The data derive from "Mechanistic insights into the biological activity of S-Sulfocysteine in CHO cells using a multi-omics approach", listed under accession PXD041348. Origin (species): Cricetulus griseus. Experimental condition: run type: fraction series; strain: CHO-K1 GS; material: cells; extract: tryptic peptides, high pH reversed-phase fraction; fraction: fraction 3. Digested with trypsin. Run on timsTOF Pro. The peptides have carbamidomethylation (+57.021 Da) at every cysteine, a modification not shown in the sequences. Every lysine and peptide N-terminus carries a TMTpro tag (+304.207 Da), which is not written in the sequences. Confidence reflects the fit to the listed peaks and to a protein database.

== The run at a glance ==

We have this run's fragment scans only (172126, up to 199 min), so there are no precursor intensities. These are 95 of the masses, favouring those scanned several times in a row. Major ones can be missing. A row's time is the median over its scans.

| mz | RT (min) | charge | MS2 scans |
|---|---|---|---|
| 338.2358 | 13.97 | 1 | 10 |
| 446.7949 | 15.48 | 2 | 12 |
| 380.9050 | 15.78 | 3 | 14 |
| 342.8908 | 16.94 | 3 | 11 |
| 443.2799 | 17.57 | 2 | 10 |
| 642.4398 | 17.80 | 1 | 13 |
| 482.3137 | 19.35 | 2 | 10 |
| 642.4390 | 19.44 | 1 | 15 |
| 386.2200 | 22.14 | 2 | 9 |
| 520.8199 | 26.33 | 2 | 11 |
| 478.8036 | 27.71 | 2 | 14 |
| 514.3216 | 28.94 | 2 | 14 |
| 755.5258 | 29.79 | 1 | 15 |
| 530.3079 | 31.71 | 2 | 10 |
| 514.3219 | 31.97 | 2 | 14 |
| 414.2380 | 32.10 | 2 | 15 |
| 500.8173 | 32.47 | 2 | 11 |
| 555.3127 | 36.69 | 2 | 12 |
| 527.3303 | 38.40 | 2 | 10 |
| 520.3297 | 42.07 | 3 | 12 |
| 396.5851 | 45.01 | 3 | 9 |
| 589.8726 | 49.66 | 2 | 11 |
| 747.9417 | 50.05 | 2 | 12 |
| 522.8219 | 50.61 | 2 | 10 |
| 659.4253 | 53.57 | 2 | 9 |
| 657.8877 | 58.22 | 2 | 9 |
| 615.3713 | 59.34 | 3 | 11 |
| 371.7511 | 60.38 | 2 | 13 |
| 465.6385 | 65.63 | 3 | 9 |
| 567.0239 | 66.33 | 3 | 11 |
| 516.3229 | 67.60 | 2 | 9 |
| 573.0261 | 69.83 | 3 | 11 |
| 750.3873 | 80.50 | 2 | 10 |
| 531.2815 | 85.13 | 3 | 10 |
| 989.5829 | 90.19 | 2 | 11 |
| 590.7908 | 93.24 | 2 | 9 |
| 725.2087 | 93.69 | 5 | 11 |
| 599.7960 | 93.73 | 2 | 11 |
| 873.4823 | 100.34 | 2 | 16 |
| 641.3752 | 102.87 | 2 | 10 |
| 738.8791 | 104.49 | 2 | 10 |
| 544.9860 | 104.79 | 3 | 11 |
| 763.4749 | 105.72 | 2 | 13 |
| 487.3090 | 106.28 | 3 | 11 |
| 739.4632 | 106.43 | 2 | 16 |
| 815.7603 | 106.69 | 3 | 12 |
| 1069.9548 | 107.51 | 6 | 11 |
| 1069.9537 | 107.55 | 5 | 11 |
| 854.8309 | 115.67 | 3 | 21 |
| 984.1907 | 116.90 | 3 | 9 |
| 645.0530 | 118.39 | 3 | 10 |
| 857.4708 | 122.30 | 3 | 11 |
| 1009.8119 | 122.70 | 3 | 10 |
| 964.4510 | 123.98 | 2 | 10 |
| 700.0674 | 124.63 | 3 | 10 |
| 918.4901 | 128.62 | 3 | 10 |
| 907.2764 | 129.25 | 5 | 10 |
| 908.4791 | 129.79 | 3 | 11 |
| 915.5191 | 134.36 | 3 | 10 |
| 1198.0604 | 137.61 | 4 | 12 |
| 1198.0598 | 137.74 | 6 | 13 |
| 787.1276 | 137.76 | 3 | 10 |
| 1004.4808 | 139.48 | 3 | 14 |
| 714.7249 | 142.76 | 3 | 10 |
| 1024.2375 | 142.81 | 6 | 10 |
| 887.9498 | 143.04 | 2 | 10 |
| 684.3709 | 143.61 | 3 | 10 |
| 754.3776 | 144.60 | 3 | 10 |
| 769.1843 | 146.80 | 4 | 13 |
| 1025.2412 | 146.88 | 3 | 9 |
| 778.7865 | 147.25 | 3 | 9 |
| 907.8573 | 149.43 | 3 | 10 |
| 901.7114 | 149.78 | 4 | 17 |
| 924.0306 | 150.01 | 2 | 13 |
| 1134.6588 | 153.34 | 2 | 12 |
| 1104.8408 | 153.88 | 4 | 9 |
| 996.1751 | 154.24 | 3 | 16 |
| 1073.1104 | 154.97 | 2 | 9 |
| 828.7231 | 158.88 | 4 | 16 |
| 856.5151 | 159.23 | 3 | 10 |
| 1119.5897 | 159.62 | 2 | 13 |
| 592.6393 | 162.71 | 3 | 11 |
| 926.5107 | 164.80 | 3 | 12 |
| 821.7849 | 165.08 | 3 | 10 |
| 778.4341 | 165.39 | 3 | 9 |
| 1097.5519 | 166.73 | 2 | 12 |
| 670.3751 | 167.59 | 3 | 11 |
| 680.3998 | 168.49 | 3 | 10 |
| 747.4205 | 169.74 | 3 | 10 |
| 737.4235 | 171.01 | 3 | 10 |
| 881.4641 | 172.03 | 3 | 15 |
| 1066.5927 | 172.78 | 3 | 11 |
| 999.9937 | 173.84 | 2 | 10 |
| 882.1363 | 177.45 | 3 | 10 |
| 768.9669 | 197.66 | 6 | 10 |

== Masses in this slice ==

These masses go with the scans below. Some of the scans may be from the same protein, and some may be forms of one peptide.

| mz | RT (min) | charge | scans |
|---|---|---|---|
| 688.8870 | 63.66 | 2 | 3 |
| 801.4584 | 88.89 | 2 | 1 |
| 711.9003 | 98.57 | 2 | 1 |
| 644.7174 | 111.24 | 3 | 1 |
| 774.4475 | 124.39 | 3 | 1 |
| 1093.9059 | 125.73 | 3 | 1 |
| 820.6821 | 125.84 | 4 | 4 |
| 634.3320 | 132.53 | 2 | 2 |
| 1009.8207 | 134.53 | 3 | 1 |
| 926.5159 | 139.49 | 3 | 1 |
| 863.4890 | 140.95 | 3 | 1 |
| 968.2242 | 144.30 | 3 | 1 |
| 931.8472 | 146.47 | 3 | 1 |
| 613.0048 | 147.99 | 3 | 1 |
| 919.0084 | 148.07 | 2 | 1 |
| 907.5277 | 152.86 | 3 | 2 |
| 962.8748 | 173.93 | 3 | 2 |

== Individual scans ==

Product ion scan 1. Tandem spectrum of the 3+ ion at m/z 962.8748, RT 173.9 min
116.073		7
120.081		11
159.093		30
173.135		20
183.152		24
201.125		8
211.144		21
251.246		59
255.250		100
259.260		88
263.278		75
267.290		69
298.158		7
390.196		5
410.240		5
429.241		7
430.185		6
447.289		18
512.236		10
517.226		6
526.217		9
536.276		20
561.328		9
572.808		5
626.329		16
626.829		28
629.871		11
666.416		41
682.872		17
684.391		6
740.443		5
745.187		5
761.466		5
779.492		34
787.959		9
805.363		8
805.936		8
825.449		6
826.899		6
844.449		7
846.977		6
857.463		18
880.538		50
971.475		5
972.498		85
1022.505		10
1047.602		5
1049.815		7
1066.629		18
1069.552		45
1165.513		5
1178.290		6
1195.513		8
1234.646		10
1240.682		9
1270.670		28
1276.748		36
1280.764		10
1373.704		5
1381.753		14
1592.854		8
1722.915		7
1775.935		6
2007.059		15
Top hit: AAPPTDDPLSLLDPLWTLNKT
Confidence in the match: 90%
Protein: Tyrosine-protein phosphatase non-receptor type 23 (Ptpn23, A0A8C2MAH0)
Labelled peaks: 159.093 (W immonium), 447.289 (b2), 526.217 (PPTDD internal), 629.871 (y8-H2O++), 666.416 (y3), 779.492 (y4), 857.463 (b6), 880.538 (y5), 972.498 (b7), 1066.629 (y6), 1069.552 (b8), 1276.748 (y8), 1592.854 (b13-H2O), 2007.059 (b16)

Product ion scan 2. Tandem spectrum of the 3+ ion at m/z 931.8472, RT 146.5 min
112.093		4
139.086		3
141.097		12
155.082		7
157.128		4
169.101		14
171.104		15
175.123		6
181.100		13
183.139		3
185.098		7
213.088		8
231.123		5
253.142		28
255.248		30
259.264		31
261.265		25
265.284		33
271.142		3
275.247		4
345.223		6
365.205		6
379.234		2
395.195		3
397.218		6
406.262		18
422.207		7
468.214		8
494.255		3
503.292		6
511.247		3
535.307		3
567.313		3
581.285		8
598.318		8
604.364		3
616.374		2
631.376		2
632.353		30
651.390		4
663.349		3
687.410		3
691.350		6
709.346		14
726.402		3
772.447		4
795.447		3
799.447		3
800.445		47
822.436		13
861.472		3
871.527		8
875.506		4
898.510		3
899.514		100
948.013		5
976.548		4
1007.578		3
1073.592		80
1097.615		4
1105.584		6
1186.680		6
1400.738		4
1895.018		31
Top hit: TPEPAVPTGPDLQLPTSTALGTLGR
Confidence in the match: 99%
Protein: Mediator of DNA damage checkpoint protein 1 (H671_1g3329, A0A061ILQ8)
Labelled peaks: 155.082 (GP internal), 213.088 (PD internal), 345.223 (y3), 406.262 (b1), 503.292 (y5), 567.313 (PDLQL internal), 604.364 (a3), 616.374 (y6), 632.353 (b3), 687.410 (y7), 772.447 (a5), 800.445 (b5), 899.514 (b6), 948.013 (y19++), 976.548 (y10), 1073.592 (y11), 1097.615 (b8), 1186.680 (y12), 1895.018 (y19)

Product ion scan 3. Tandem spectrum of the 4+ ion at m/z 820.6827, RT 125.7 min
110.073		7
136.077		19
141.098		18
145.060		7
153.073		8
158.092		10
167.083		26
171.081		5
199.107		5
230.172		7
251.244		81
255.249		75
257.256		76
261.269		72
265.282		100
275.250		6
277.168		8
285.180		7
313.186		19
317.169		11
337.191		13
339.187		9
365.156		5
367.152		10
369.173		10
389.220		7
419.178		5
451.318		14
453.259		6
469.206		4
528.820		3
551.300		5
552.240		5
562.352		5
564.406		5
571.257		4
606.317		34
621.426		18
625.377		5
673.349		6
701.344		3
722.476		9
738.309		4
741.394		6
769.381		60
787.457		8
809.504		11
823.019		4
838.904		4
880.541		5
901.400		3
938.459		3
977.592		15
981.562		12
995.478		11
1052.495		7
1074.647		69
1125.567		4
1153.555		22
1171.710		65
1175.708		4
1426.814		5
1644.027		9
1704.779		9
Top hit: WDYPEGTPSGGSTTLPSAPPPASTGLK
Confidence in the match: 99%
Protein: Negative regulator of P-body association (Nbdy, A0A8C2LJR5)
Labelled peaks: 136.077 (Y immonium), 451.318 (y1), 528.820 (y8-H2O++), 564.406 (y2), 606.317 (b2), 621.426 (y3), 722.476 (y4), 741.394 (a3), 769.381 (b3), 809.504 (y5), 880.541 (y6), 977.592 (y7), 995.478 (b5), 1052.495 (b6), 1074.647 (y8), 1153.555 (b7), 1171.710 (y9), 1426.814 (y12)

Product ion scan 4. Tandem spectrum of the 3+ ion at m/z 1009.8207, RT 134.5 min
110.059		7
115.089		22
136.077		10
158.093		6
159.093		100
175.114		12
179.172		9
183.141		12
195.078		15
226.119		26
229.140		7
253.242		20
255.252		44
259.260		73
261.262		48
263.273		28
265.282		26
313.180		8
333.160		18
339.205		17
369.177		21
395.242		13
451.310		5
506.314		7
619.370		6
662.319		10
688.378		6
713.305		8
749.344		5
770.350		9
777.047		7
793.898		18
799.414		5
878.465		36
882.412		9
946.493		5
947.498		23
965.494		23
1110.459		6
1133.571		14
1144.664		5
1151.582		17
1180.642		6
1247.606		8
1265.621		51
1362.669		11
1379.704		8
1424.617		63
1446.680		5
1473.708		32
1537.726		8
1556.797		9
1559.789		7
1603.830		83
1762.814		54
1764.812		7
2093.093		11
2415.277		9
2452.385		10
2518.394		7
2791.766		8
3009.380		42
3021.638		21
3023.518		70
Top hit: TVNCVSWNPQIPSMMASASDDGTVR
Confidence in the match: 90%
Protein: WD repeat-containing protein 26 (Wdr26, A0A9J7G4N6)
Labelled peaks: 158.093 (y1-NH3), 159.093 (W immonium), 226.119 (PQ internal), 339.205 (PQI internal), 619.370 (b3), 662.319 (y6), 749.344 (y7), 878.465 (b5), 947.498 (b6-H2O), 965.494 (b6), 1133.571 (b7-H2O), 1151.582 (b7), 1247.606 (b8-H2O), 1265.621 (b8), 1362.669 (b9), 1424.617 (y14), 1473.708 (b10-NH3), 1537.726 (y15), 1603.830 (b11), 1762.814 (y17)

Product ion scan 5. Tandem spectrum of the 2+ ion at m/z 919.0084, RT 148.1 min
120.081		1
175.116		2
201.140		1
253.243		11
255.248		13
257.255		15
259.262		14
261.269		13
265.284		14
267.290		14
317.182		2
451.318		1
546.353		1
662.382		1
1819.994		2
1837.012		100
Top hit: LQQLQQELETFR
Confidence in the match: 60%
Protein: Tyrosine-protein phosphatase non-receptor type 23 (Ptpn23, A0A8C2MAH0), if the peptide is right
Labelled peaks: 120.081 (F immonium), 175.116 (y1), 546.353 (b2), 1837.012 (precursor)

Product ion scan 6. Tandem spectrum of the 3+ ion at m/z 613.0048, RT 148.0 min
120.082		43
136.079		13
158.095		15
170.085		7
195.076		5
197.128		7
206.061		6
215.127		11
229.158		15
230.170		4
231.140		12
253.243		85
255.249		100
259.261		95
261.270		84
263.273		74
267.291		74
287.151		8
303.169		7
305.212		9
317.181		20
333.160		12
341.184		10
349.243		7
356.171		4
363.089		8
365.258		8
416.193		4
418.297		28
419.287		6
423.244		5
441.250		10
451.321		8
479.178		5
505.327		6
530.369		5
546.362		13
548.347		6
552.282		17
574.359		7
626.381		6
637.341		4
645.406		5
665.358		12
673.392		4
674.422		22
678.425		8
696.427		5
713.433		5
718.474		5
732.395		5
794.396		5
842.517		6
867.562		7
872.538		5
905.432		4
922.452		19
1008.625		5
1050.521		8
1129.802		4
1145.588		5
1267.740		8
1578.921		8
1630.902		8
Top hit: LQQLQQELETFR
Confidence in the match: 99%
Protein: Tyrosine-protein phosphatase non-receptor type 23 (Ptpn23, A0A8C2MAH0)
Labelled peaks: 120.082 (F immonium), 158.095 (y1-NH3), 305.212 (whole tag), 418.297 (b1), 546.362 (b2), 552.282 (y4), 637.341 (y10-H2O++), 665.358 (y5), 674.422 (b3), 794.396 (y6), 905.432 (y7-NH3), 922.452 (y7), 1050.521 (y8), 1145.588 (y9-H2O), 1267.740 (b8-H2O)

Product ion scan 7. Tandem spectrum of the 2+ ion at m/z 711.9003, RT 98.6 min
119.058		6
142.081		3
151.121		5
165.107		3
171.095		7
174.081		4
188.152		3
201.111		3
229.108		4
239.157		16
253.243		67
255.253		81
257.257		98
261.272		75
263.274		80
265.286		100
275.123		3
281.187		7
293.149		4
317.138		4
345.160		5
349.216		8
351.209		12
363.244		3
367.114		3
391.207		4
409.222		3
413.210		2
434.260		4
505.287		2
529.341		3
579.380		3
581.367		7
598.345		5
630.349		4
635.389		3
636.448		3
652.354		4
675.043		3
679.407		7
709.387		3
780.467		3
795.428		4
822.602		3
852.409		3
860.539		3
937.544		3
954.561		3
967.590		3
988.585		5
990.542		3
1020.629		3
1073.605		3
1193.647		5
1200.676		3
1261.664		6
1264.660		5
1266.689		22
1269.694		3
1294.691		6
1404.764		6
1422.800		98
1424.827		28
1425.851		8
Top hit: unknown

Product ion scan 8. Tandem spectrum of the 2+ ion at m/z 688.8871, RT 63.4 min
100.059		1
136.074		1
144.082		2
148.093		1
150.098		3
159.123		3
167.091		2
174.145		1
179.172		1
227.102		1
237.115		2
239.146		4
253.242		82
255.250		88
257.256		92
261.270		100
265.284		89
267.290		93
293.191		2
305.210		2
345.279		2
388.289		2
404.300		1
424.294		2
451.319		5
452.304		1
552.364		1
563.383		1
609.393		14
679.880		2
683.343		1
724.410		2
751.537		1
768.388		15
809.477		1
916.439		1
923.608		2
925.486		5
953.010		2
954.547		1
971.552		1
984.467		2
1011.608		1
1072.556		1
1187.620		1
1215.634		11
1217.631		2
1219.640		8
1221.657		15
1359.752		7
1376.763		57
Top hit: FSNDGTK
Confidence in the match: 90%
Protein: WD repeat-containing protein 26 (Wdr26, A0A9J7G4N6)
Labelled peaks: 424.294 (a1), 451.319 (y1), 552.364 (y2), 609.393 (y3), 679.880 (precursor-H2O++), 724.410 (y4), 768.388 (b4), 925.486 (y6), 1376.763 (precursor)

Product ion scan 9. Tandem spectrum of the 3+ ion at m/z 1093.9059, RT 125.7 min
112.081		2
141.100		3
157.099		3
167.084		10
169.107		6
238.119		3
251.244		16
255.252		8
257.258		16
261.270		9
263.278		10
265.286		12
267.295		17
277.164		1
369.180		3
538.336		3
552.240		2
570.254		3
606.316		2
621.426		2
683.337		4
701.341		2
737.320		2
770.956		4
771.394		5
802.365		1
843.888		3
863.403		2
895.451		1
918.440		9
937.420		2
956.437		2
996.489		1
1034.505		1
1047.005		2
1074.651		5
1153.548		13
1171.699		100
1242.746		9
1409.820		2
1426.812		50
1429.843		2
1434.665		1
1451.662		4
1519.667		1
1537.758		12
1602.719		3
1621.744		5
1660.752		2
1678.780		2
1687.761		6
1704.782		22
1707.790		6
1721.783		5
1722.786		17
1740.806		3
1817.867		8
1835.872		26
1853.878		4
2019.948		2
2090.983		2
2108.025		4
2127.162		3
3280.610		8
The same neutral mass as scan 3, in a different charge state and at about the same time. The peaks in common include that scan's b2, b7, y3, y8, y9 and y12.
Top hit: WDYPEGTPSGGSTTLPSAPPPASTGLK
Confidence in the match: 90%
Protein: Negative regulator of P-body association (Nbdy, A0A8C2LJR5)
Labelled peaks: 606.316 (b2), 621.426 (y3), 1034.505 (b6-H2O), 1074.651 (y8), 1153.548 (b7), 1171.699 (y9), 1242.746 (y10), 1409.820 (y12-NH3), 1426.812 (y12), 1451.662 (b11), 1621.744 (b13-H2O), 1722.786 (b14-H2O), 1740.806 (b14), 1835.872 (b15-H2O), 1853.878 (b15), 2019.948 (b17-H2O), 2090.983 (b18-H2O), 2127.162 (y20)

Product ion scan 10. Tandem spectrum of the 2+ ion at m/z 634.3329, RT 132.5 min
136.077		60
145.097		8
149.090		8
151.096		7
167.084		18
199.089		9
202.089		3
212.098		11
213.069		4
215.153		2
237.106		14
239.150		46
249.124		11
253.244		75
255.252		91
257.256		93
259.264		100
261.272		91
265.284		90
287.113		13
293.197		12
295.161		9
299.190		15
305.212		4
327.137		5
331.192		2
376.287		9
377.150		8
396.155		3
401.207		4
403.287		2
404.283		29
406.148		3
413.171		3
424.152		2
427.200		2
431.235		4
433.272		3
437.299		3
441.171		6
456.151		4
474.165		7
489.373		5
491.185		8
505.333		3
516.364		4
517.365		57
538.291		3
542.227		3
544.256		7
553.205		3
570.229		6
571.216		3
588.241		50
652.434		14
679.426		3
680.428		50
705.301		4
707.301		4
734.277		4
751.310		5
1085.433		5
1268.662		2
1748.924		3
Top hit: not identified

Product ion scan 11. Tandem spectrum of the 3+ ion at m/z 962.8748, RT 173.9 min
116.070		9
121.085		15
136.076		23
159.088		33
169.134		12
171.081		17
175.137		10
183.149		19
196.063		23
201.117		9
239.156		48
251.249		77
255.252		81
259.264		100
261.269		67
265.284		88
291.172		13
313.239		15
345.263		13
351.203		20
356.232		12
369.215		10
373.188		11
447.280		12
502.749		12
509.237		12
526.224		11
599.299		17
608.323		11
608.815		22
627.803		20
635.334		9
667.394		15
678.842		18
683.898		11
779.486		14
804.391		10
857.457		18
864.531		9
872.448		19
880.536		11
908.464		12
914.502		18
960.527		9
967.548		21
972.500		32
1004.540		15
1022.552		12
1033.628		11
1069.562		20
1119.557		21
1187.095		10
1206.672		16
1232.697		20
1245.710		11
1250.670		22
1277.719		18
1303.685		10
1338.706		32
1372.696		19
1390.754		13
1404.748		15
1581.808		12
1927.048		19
Same precursor as scan 1 and at about the same time. Recurring here: that scan's b2, b6, b7, b8, y4 and y5.
Top hit: AAPPTDDPLSLLDPLWTLNKT
Confidence in the match: 90%
Protein: Tyrosine-protein phosphatase non-receptor type 23 (Ptpn23, A0A8C2MAH0)
Labelled peaks: 159.088 (W immonium), 447.280 (b2), 779.486 (y4), 857.457 (b6), 880.536 (y5), 972.500 (b7), 1069.562 (b8)

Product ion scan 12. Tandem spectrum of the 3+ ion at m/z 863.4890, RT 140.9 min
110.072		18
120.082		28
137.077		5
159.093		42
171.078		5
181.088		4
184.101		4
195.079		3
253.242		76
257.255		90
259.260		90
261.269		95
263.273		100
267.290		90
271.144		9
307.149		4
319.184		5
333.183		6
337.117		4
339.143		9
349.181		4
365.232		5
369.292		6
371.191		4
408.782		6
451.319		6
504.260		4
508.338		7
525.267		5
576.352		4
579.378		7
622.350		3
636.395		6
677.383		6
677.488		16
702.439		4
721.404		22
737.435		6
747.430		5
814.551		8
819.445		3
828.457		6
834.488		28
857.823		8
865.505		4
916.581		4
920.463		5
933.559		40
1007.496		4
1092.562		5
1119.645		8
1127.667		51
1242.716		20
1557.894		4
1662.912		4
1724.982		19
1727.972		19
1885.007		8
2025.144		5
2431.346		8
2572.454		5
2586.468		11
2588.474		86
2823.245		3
Top hit: DTTVIVWQVDPDTHLLK
Confidence in the match: 99%
Protein: WD repeat-containing protein 26 (Wdr26, A0A9J7G4N6)
Labelled peaks: 110.072 (H immonium), 159.093 (W immonium), 451.319 (y1), 677.488 (y3), 721.404 (b4), 814.551 (y4), 819.445 (y11-H2O++), 828.457 (y11++), 834.488 (b5), 857.823 (precursor-NH3+++), 933.559 (b6), 1119.645 (b7), 1127.667 (y7)

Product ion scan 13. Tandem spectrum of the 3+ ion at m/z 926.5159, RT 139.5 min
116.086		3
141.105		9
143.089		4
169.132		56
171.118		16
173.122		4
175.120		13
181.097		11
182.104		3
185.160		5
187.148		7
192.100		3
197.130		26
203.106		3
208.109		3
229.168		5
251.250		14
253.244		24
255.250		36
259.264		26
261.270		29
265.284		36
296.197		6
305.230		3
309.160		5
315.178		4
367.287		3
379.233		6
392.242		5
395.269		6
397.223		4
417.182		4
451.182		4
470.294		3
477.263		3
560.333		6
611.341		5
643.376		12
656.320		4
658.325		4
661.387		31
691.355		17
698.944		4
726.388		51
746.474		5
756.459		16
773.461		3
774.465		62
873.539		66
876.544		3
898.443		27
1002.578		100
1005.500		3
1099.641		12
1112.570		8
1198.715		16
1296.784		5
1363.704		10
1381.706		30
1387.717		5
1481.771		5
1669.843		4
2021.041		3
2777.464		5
Top hit: SPATLVEPVVVPTATLGDPTQPQR
Confidence in the match: 99%
Protein: Mediator of DNA damage checkpoint protein 1 (H671_1g3329, A0A061ILQ8)
Labelled peaks: 169.132 (PV-CO internal), 175.120 (y1), 197.130 (PV internal), 296.197 (PVV internal), 315.178 (y5++), 392.242 (b1), 560.333 (b3), 611.341 (PATLVE internal), 643.376 (b4-H2O), 661.387 (b4), 691.355 (y13++), 726.388 (y6), 746.474 (a5), 756.459 (b5-H2O), 774.465 (b5), 873.539 (b6), 898.443 (y8), 1002.578 (b7), 1099.641 (b8), 1112.570 (y10), 1198.715 (b9), 1363.704 (y13-H2O), 1381.706 (y13)

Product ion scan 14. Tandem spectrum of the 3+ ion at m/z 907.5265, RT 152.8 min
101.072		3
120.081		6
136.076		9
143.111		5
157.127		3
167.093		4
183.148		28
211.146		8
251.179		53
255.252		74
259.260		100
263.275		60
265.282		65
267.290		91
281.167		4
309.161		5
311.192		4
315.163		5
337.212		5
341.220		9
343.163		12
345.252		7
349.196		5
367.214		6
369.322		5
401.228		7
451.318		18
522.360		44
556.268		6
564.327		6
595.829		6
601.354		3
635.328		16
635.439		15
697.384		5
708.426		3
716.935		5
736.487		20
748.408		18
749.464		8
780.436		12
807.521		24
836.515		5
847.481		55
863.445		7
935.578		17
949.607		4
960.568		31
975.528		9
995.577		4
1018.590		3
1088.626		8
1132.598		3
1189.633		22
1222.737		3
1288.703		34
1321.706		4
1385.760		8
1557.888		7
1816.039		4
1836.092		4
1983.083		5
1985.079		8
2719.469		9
Top hit: SQDLVLGGDVPISSIQATIAK
Confidence in the match: 99%
Protein: Tyrosine-protein phosphatase non-receptor type 23 (Ptpn23, A0A8C2MAH0)
Labelled peaks: 101.072 (Q immonium), 451.318 (y1), 522.360 (y2), 635.328 (b3), 635.439 (y3), 708.426 (y11-NH3++), 716.935 (y11++), 736.487 (y4), 748.408 (b4), 807.521 (y5), 847.481 (b5), 935.578 (y6), 960.568 (b6), 1189.633 (b9), 1222.737 (y9), 1288.703 (b10), 1385.760 (b11), 1985.079 (b17)

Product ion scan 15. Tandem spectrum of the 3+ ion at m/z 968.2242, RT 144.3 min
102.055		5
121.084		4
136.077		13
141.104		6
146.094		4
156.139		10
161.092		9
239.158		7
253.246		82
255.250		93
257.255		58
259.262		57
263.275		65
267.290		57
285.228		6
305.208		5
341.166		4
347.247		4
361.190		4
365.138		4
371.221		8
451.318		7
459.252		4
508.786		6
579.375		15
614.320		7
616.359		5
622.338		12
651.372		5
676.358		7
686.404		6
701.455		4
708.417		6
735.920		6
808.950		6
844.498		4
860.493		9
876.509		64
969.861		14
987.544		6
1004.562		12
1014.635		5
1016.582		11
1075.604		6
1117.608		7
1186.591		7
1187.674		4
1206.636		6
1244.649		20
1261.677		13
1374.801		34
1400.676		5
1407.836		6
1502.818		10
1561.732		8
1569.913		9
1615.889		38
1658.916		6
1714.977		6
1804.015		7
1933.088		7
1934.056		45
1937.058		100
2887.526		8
Top hit: QLEANGVTSGIQLVLAQPAEQK
Confidence in the match: 99%
Protein: Mediator of DNA damage checkpoint protein 1 (H671_1g3329, A0A061ILQ8)
Labelled peaks: 102.055 (E immonium), 451.318 (y1), 579.375 (y2), 708.417 (y3), 860.493 (b5), 876.509 (y5), 987.544 (y6-NH3), 1004.562 (y6), 1016.582 (b7), 1075.604 (y7), 1117.608 (b8), 1244.649 (b10-NH3), 1261.677 (b10), 1502.818 (b12), 1615.889 (b13), 1714.977 (b14)

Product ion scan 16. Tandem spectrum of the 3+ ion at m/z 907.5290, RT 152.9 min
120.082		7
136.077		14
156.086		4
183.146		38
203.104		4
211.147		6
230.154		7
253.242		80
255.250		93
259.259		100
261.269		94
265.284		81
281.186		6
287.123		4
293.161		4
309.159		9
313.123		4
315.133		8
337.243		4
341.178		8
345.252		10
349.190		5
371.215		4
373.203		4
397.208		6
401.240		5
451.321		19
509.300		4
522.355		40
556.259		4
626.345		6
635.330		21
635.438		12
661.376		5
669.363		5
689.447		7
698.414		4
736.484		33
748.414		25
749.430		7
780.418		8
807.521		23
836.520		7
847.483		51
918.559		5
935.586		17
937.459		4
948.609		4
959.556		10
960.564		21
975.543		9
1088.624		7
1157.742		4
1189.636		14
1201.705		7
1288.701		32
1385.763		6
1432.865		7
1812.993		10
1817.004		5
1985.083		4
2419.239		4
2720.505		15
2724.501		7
The same precursor as scan 14 and at about the same time. Shared peaks include scan 14's b11, b17, y1, y2, y3, y4, y5 and y6.
Top hit: SQDLVLGGDVPISSIQATIAK
Confidence in the match: 99%
Protein: Tyrosine-protein phosphatase non-receptor type 23 (Ptpn23, A0A8C2MAH0)
Labelled peaks: 401.240 (ISSI internal), 451.321 (y1), 522.355 (y2), 626.345 (PISSIQ internal), 635.330 (b3), 635.438 (y3), 736.484 (y4), 748.414 (b4), 807.521 (y5), 847.483 (b5), 918.559 (y6-NH3), 935.586 (y6), 960.564 (b6), 1189.636 (b9), 1288.701 (b10), 1385.763 (b11), 1432.865 (y11), 1985.083 (b17)

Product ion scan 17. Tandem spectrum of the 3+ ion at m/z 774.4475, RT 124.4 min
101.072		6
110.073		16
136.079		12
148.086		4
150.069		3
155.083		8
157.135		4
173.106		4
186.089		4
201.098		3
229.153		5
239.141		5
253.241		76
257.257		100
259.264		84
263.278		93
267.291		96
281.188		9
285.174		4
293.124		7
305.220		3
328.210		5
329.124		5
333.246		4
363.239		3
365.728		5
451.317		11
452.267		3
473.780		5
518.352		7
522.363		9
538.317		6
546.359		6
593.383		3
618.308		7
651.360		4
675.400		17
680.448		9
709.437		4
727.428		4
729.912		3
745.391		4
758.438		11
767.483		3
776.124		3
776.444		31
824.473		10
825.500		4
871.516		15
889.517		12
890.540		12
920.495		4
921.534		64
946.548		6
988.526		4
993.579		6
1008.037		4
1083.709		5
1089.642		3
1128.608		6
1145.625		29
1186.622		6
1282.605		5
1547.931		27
Top hit: LQETLGQALAAPGSSAAK
Confidence in the match: 99%
Protein: Tyrosine-protein phosphatase non-receptor type 23 (Ptpn23, A0A8C2MAH0)
Labelled peaks: 101.072 (Q immonium), 451.317 (y1), 452.267 (y7-H2O++), 518.352 (a2), 522.363 (y2), 546.359 (b2), 593.383 (y3), 675.400 (b3), 758.438 (b4-H2O), 776.444 (b4), 824.473 (y6), 871.516 (b5-H2O), 889.517 (b5), 921.534 (y7), 946.548 (b6), 1128.608 (b8-NH3)

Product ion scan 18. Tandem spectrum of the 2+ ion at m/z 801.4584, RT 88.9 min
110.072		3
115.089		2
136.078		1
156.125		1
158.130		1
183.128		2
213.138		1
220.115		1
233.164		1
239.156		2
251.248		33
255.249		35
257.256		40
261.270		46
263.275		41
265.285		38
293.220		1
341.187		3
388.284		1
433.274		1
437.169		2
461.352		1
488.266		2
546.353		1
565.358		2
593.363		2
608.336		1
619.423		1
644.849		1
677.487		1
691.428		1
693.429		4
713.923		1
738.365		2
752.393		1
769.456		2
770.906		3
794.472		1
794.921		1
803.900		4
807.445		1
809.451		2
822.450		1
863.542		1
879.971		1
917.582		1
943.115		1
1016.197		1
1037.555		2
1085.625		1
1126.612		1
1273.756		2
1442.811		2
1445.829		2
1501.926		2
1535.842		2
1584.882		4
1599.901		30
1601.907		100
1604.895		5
Top hit: QLFDTQNK
Confidence in the match: 45%
Protein: Optineurin (I79_001801, G3GVQ4), if the peptide is right
Labelled peaks: 433.274 (b1), 546.353 (b2), 565.358 (y2), 693.429 (b3), 794.472 (y4), 1037.555 (b6), 1601.907 (precursor)

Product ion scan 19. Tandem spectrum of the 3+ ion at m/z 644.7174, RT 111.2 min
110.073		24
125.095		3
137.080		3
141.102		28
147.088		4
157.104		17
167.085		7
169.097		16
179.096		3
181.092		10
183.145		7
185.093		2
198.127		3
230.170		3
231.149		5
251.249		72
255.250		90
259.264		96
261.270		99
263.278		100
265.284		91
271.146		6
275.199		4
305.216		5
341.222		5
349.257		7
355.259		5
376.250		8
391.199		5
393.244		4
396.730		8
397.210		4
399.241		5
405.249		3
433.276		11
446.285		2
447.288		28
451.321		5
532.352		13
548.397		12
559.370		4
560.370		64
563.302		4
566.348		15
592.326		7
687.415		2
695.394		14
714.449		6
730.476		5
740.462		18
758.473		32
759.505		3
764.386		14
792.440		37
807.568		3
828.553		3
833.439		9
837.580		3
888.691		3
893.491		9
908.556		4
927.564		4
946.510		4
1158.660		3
Top hit: AALPTPALTPEDK
Confidence in the match: 99%
Protein: Tyrosine-protein phosphatase non-receptor type 23 (Ptpn23, A0A8C2MAH0)
Labelled peaks: 305.216 (whole tag), 376.250 (b1), 396.730 (y4++), 447.288 (b2), 451.321 (y1), 560.370 (b3), 566.348 (y2), 695.394 (y3), 730.476 (a5), 740.462 (b5-H2O), 758.473 (b5), 792.440 (y4), 893.491 (y5), 908.556 (b7-H2O)

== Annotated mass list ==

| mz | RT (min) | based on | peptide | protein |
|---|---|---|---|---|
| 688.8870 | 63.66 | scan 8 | FSNDGTK | Wdr26 |
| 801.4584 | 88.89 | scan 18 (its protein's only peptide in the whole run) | QLFDTQNK (only a guess) | Optineurin (G3GVQ4), if the peptide is right (rests on one peptide) |
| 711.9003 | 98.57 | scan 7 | not assigned | - |
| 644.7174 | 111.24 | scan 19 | AALPTPALTPEDK | Ptpn23 |
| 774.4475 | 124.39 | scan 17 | LQETLGQALAAPGSSAAK | Ptpn23 |
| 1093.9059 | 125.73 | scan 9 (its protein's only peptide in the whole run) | WDYPEGTPSGGSTTLPSAPPPASTGLK | Nbdy (rests on one peptide) |
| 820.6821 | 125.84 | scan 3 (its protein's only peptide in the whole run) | WDYPEGTPSGGSTTLPSAPPPASTGLK | Nbdy (rests on one peptide) |
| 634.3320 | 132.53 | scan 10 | not assigned | - |
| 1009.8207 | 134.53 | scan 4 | TVNCVSWNPQIPSMMASASDDGTVR | Wdr26 |
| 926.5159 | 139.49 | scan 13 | SPATLVEPVVVPTATLGDPTQPQR | Mediator of DNA damage checkpoint protein 1 (A0A061ILQ8) |
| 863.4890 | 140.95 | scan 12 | DTTVIVWQVDPDTHLLK | Wdr26 |
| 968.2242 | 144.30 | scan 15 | QLEANGVTSGIQLVLAQPAEQK | Mediator of DNA damage checkpoint protein 1 (A0A061ILQ8) |
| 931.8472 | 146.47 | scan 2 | TPEPAVPTGPDLQLPTSTALGTLGR | Mediator of DNA damage checkpoint protein 1 (A0A061ILQ8) |
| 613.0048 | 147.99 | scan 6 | LQQLQQELETFR | Ptpn23 |
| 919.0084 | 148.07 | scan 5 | LQQLQQELETFR (uncertain) | Ptpn23, if the peptide is right |
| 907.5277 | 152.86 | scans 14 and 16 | SQDLVLGGDVPISSIQATIAK | Ptpn23 |
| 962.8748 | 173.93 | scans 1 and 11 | AAPPTDDPLSLLDPLWTLNKT | Ptpn23 |

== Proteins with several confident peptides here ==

- Scans 1, 6, 11, 14, 16, 17 and 19: 5 peptides of Tyrosine-protein phosphatase non-receptor type 23 (Ptpn23, A0A8C2MAH0). These scans cover residues 543-560, 610-622, 1243-1254, 1556-1576 and 1689-1709 of its 1709 residues. Scan 5 may belong here too.
- Scans 2, 13 and 15: 3 peptides of Mediator of DNA damage checkpoint protein 1 (H671_1g3329, A0A061ILQ8). These scans cover residues 275-296, 594-617 and 1059-1083 of its 1516 residues.
- Scans 4, 8 and 12: 3 peptides of WD repeat-containing protein 26 (Wdr26, A0A9J7G4N6). These scans cover residues 345-351, 358-374 and 597-621 of its 643 residues.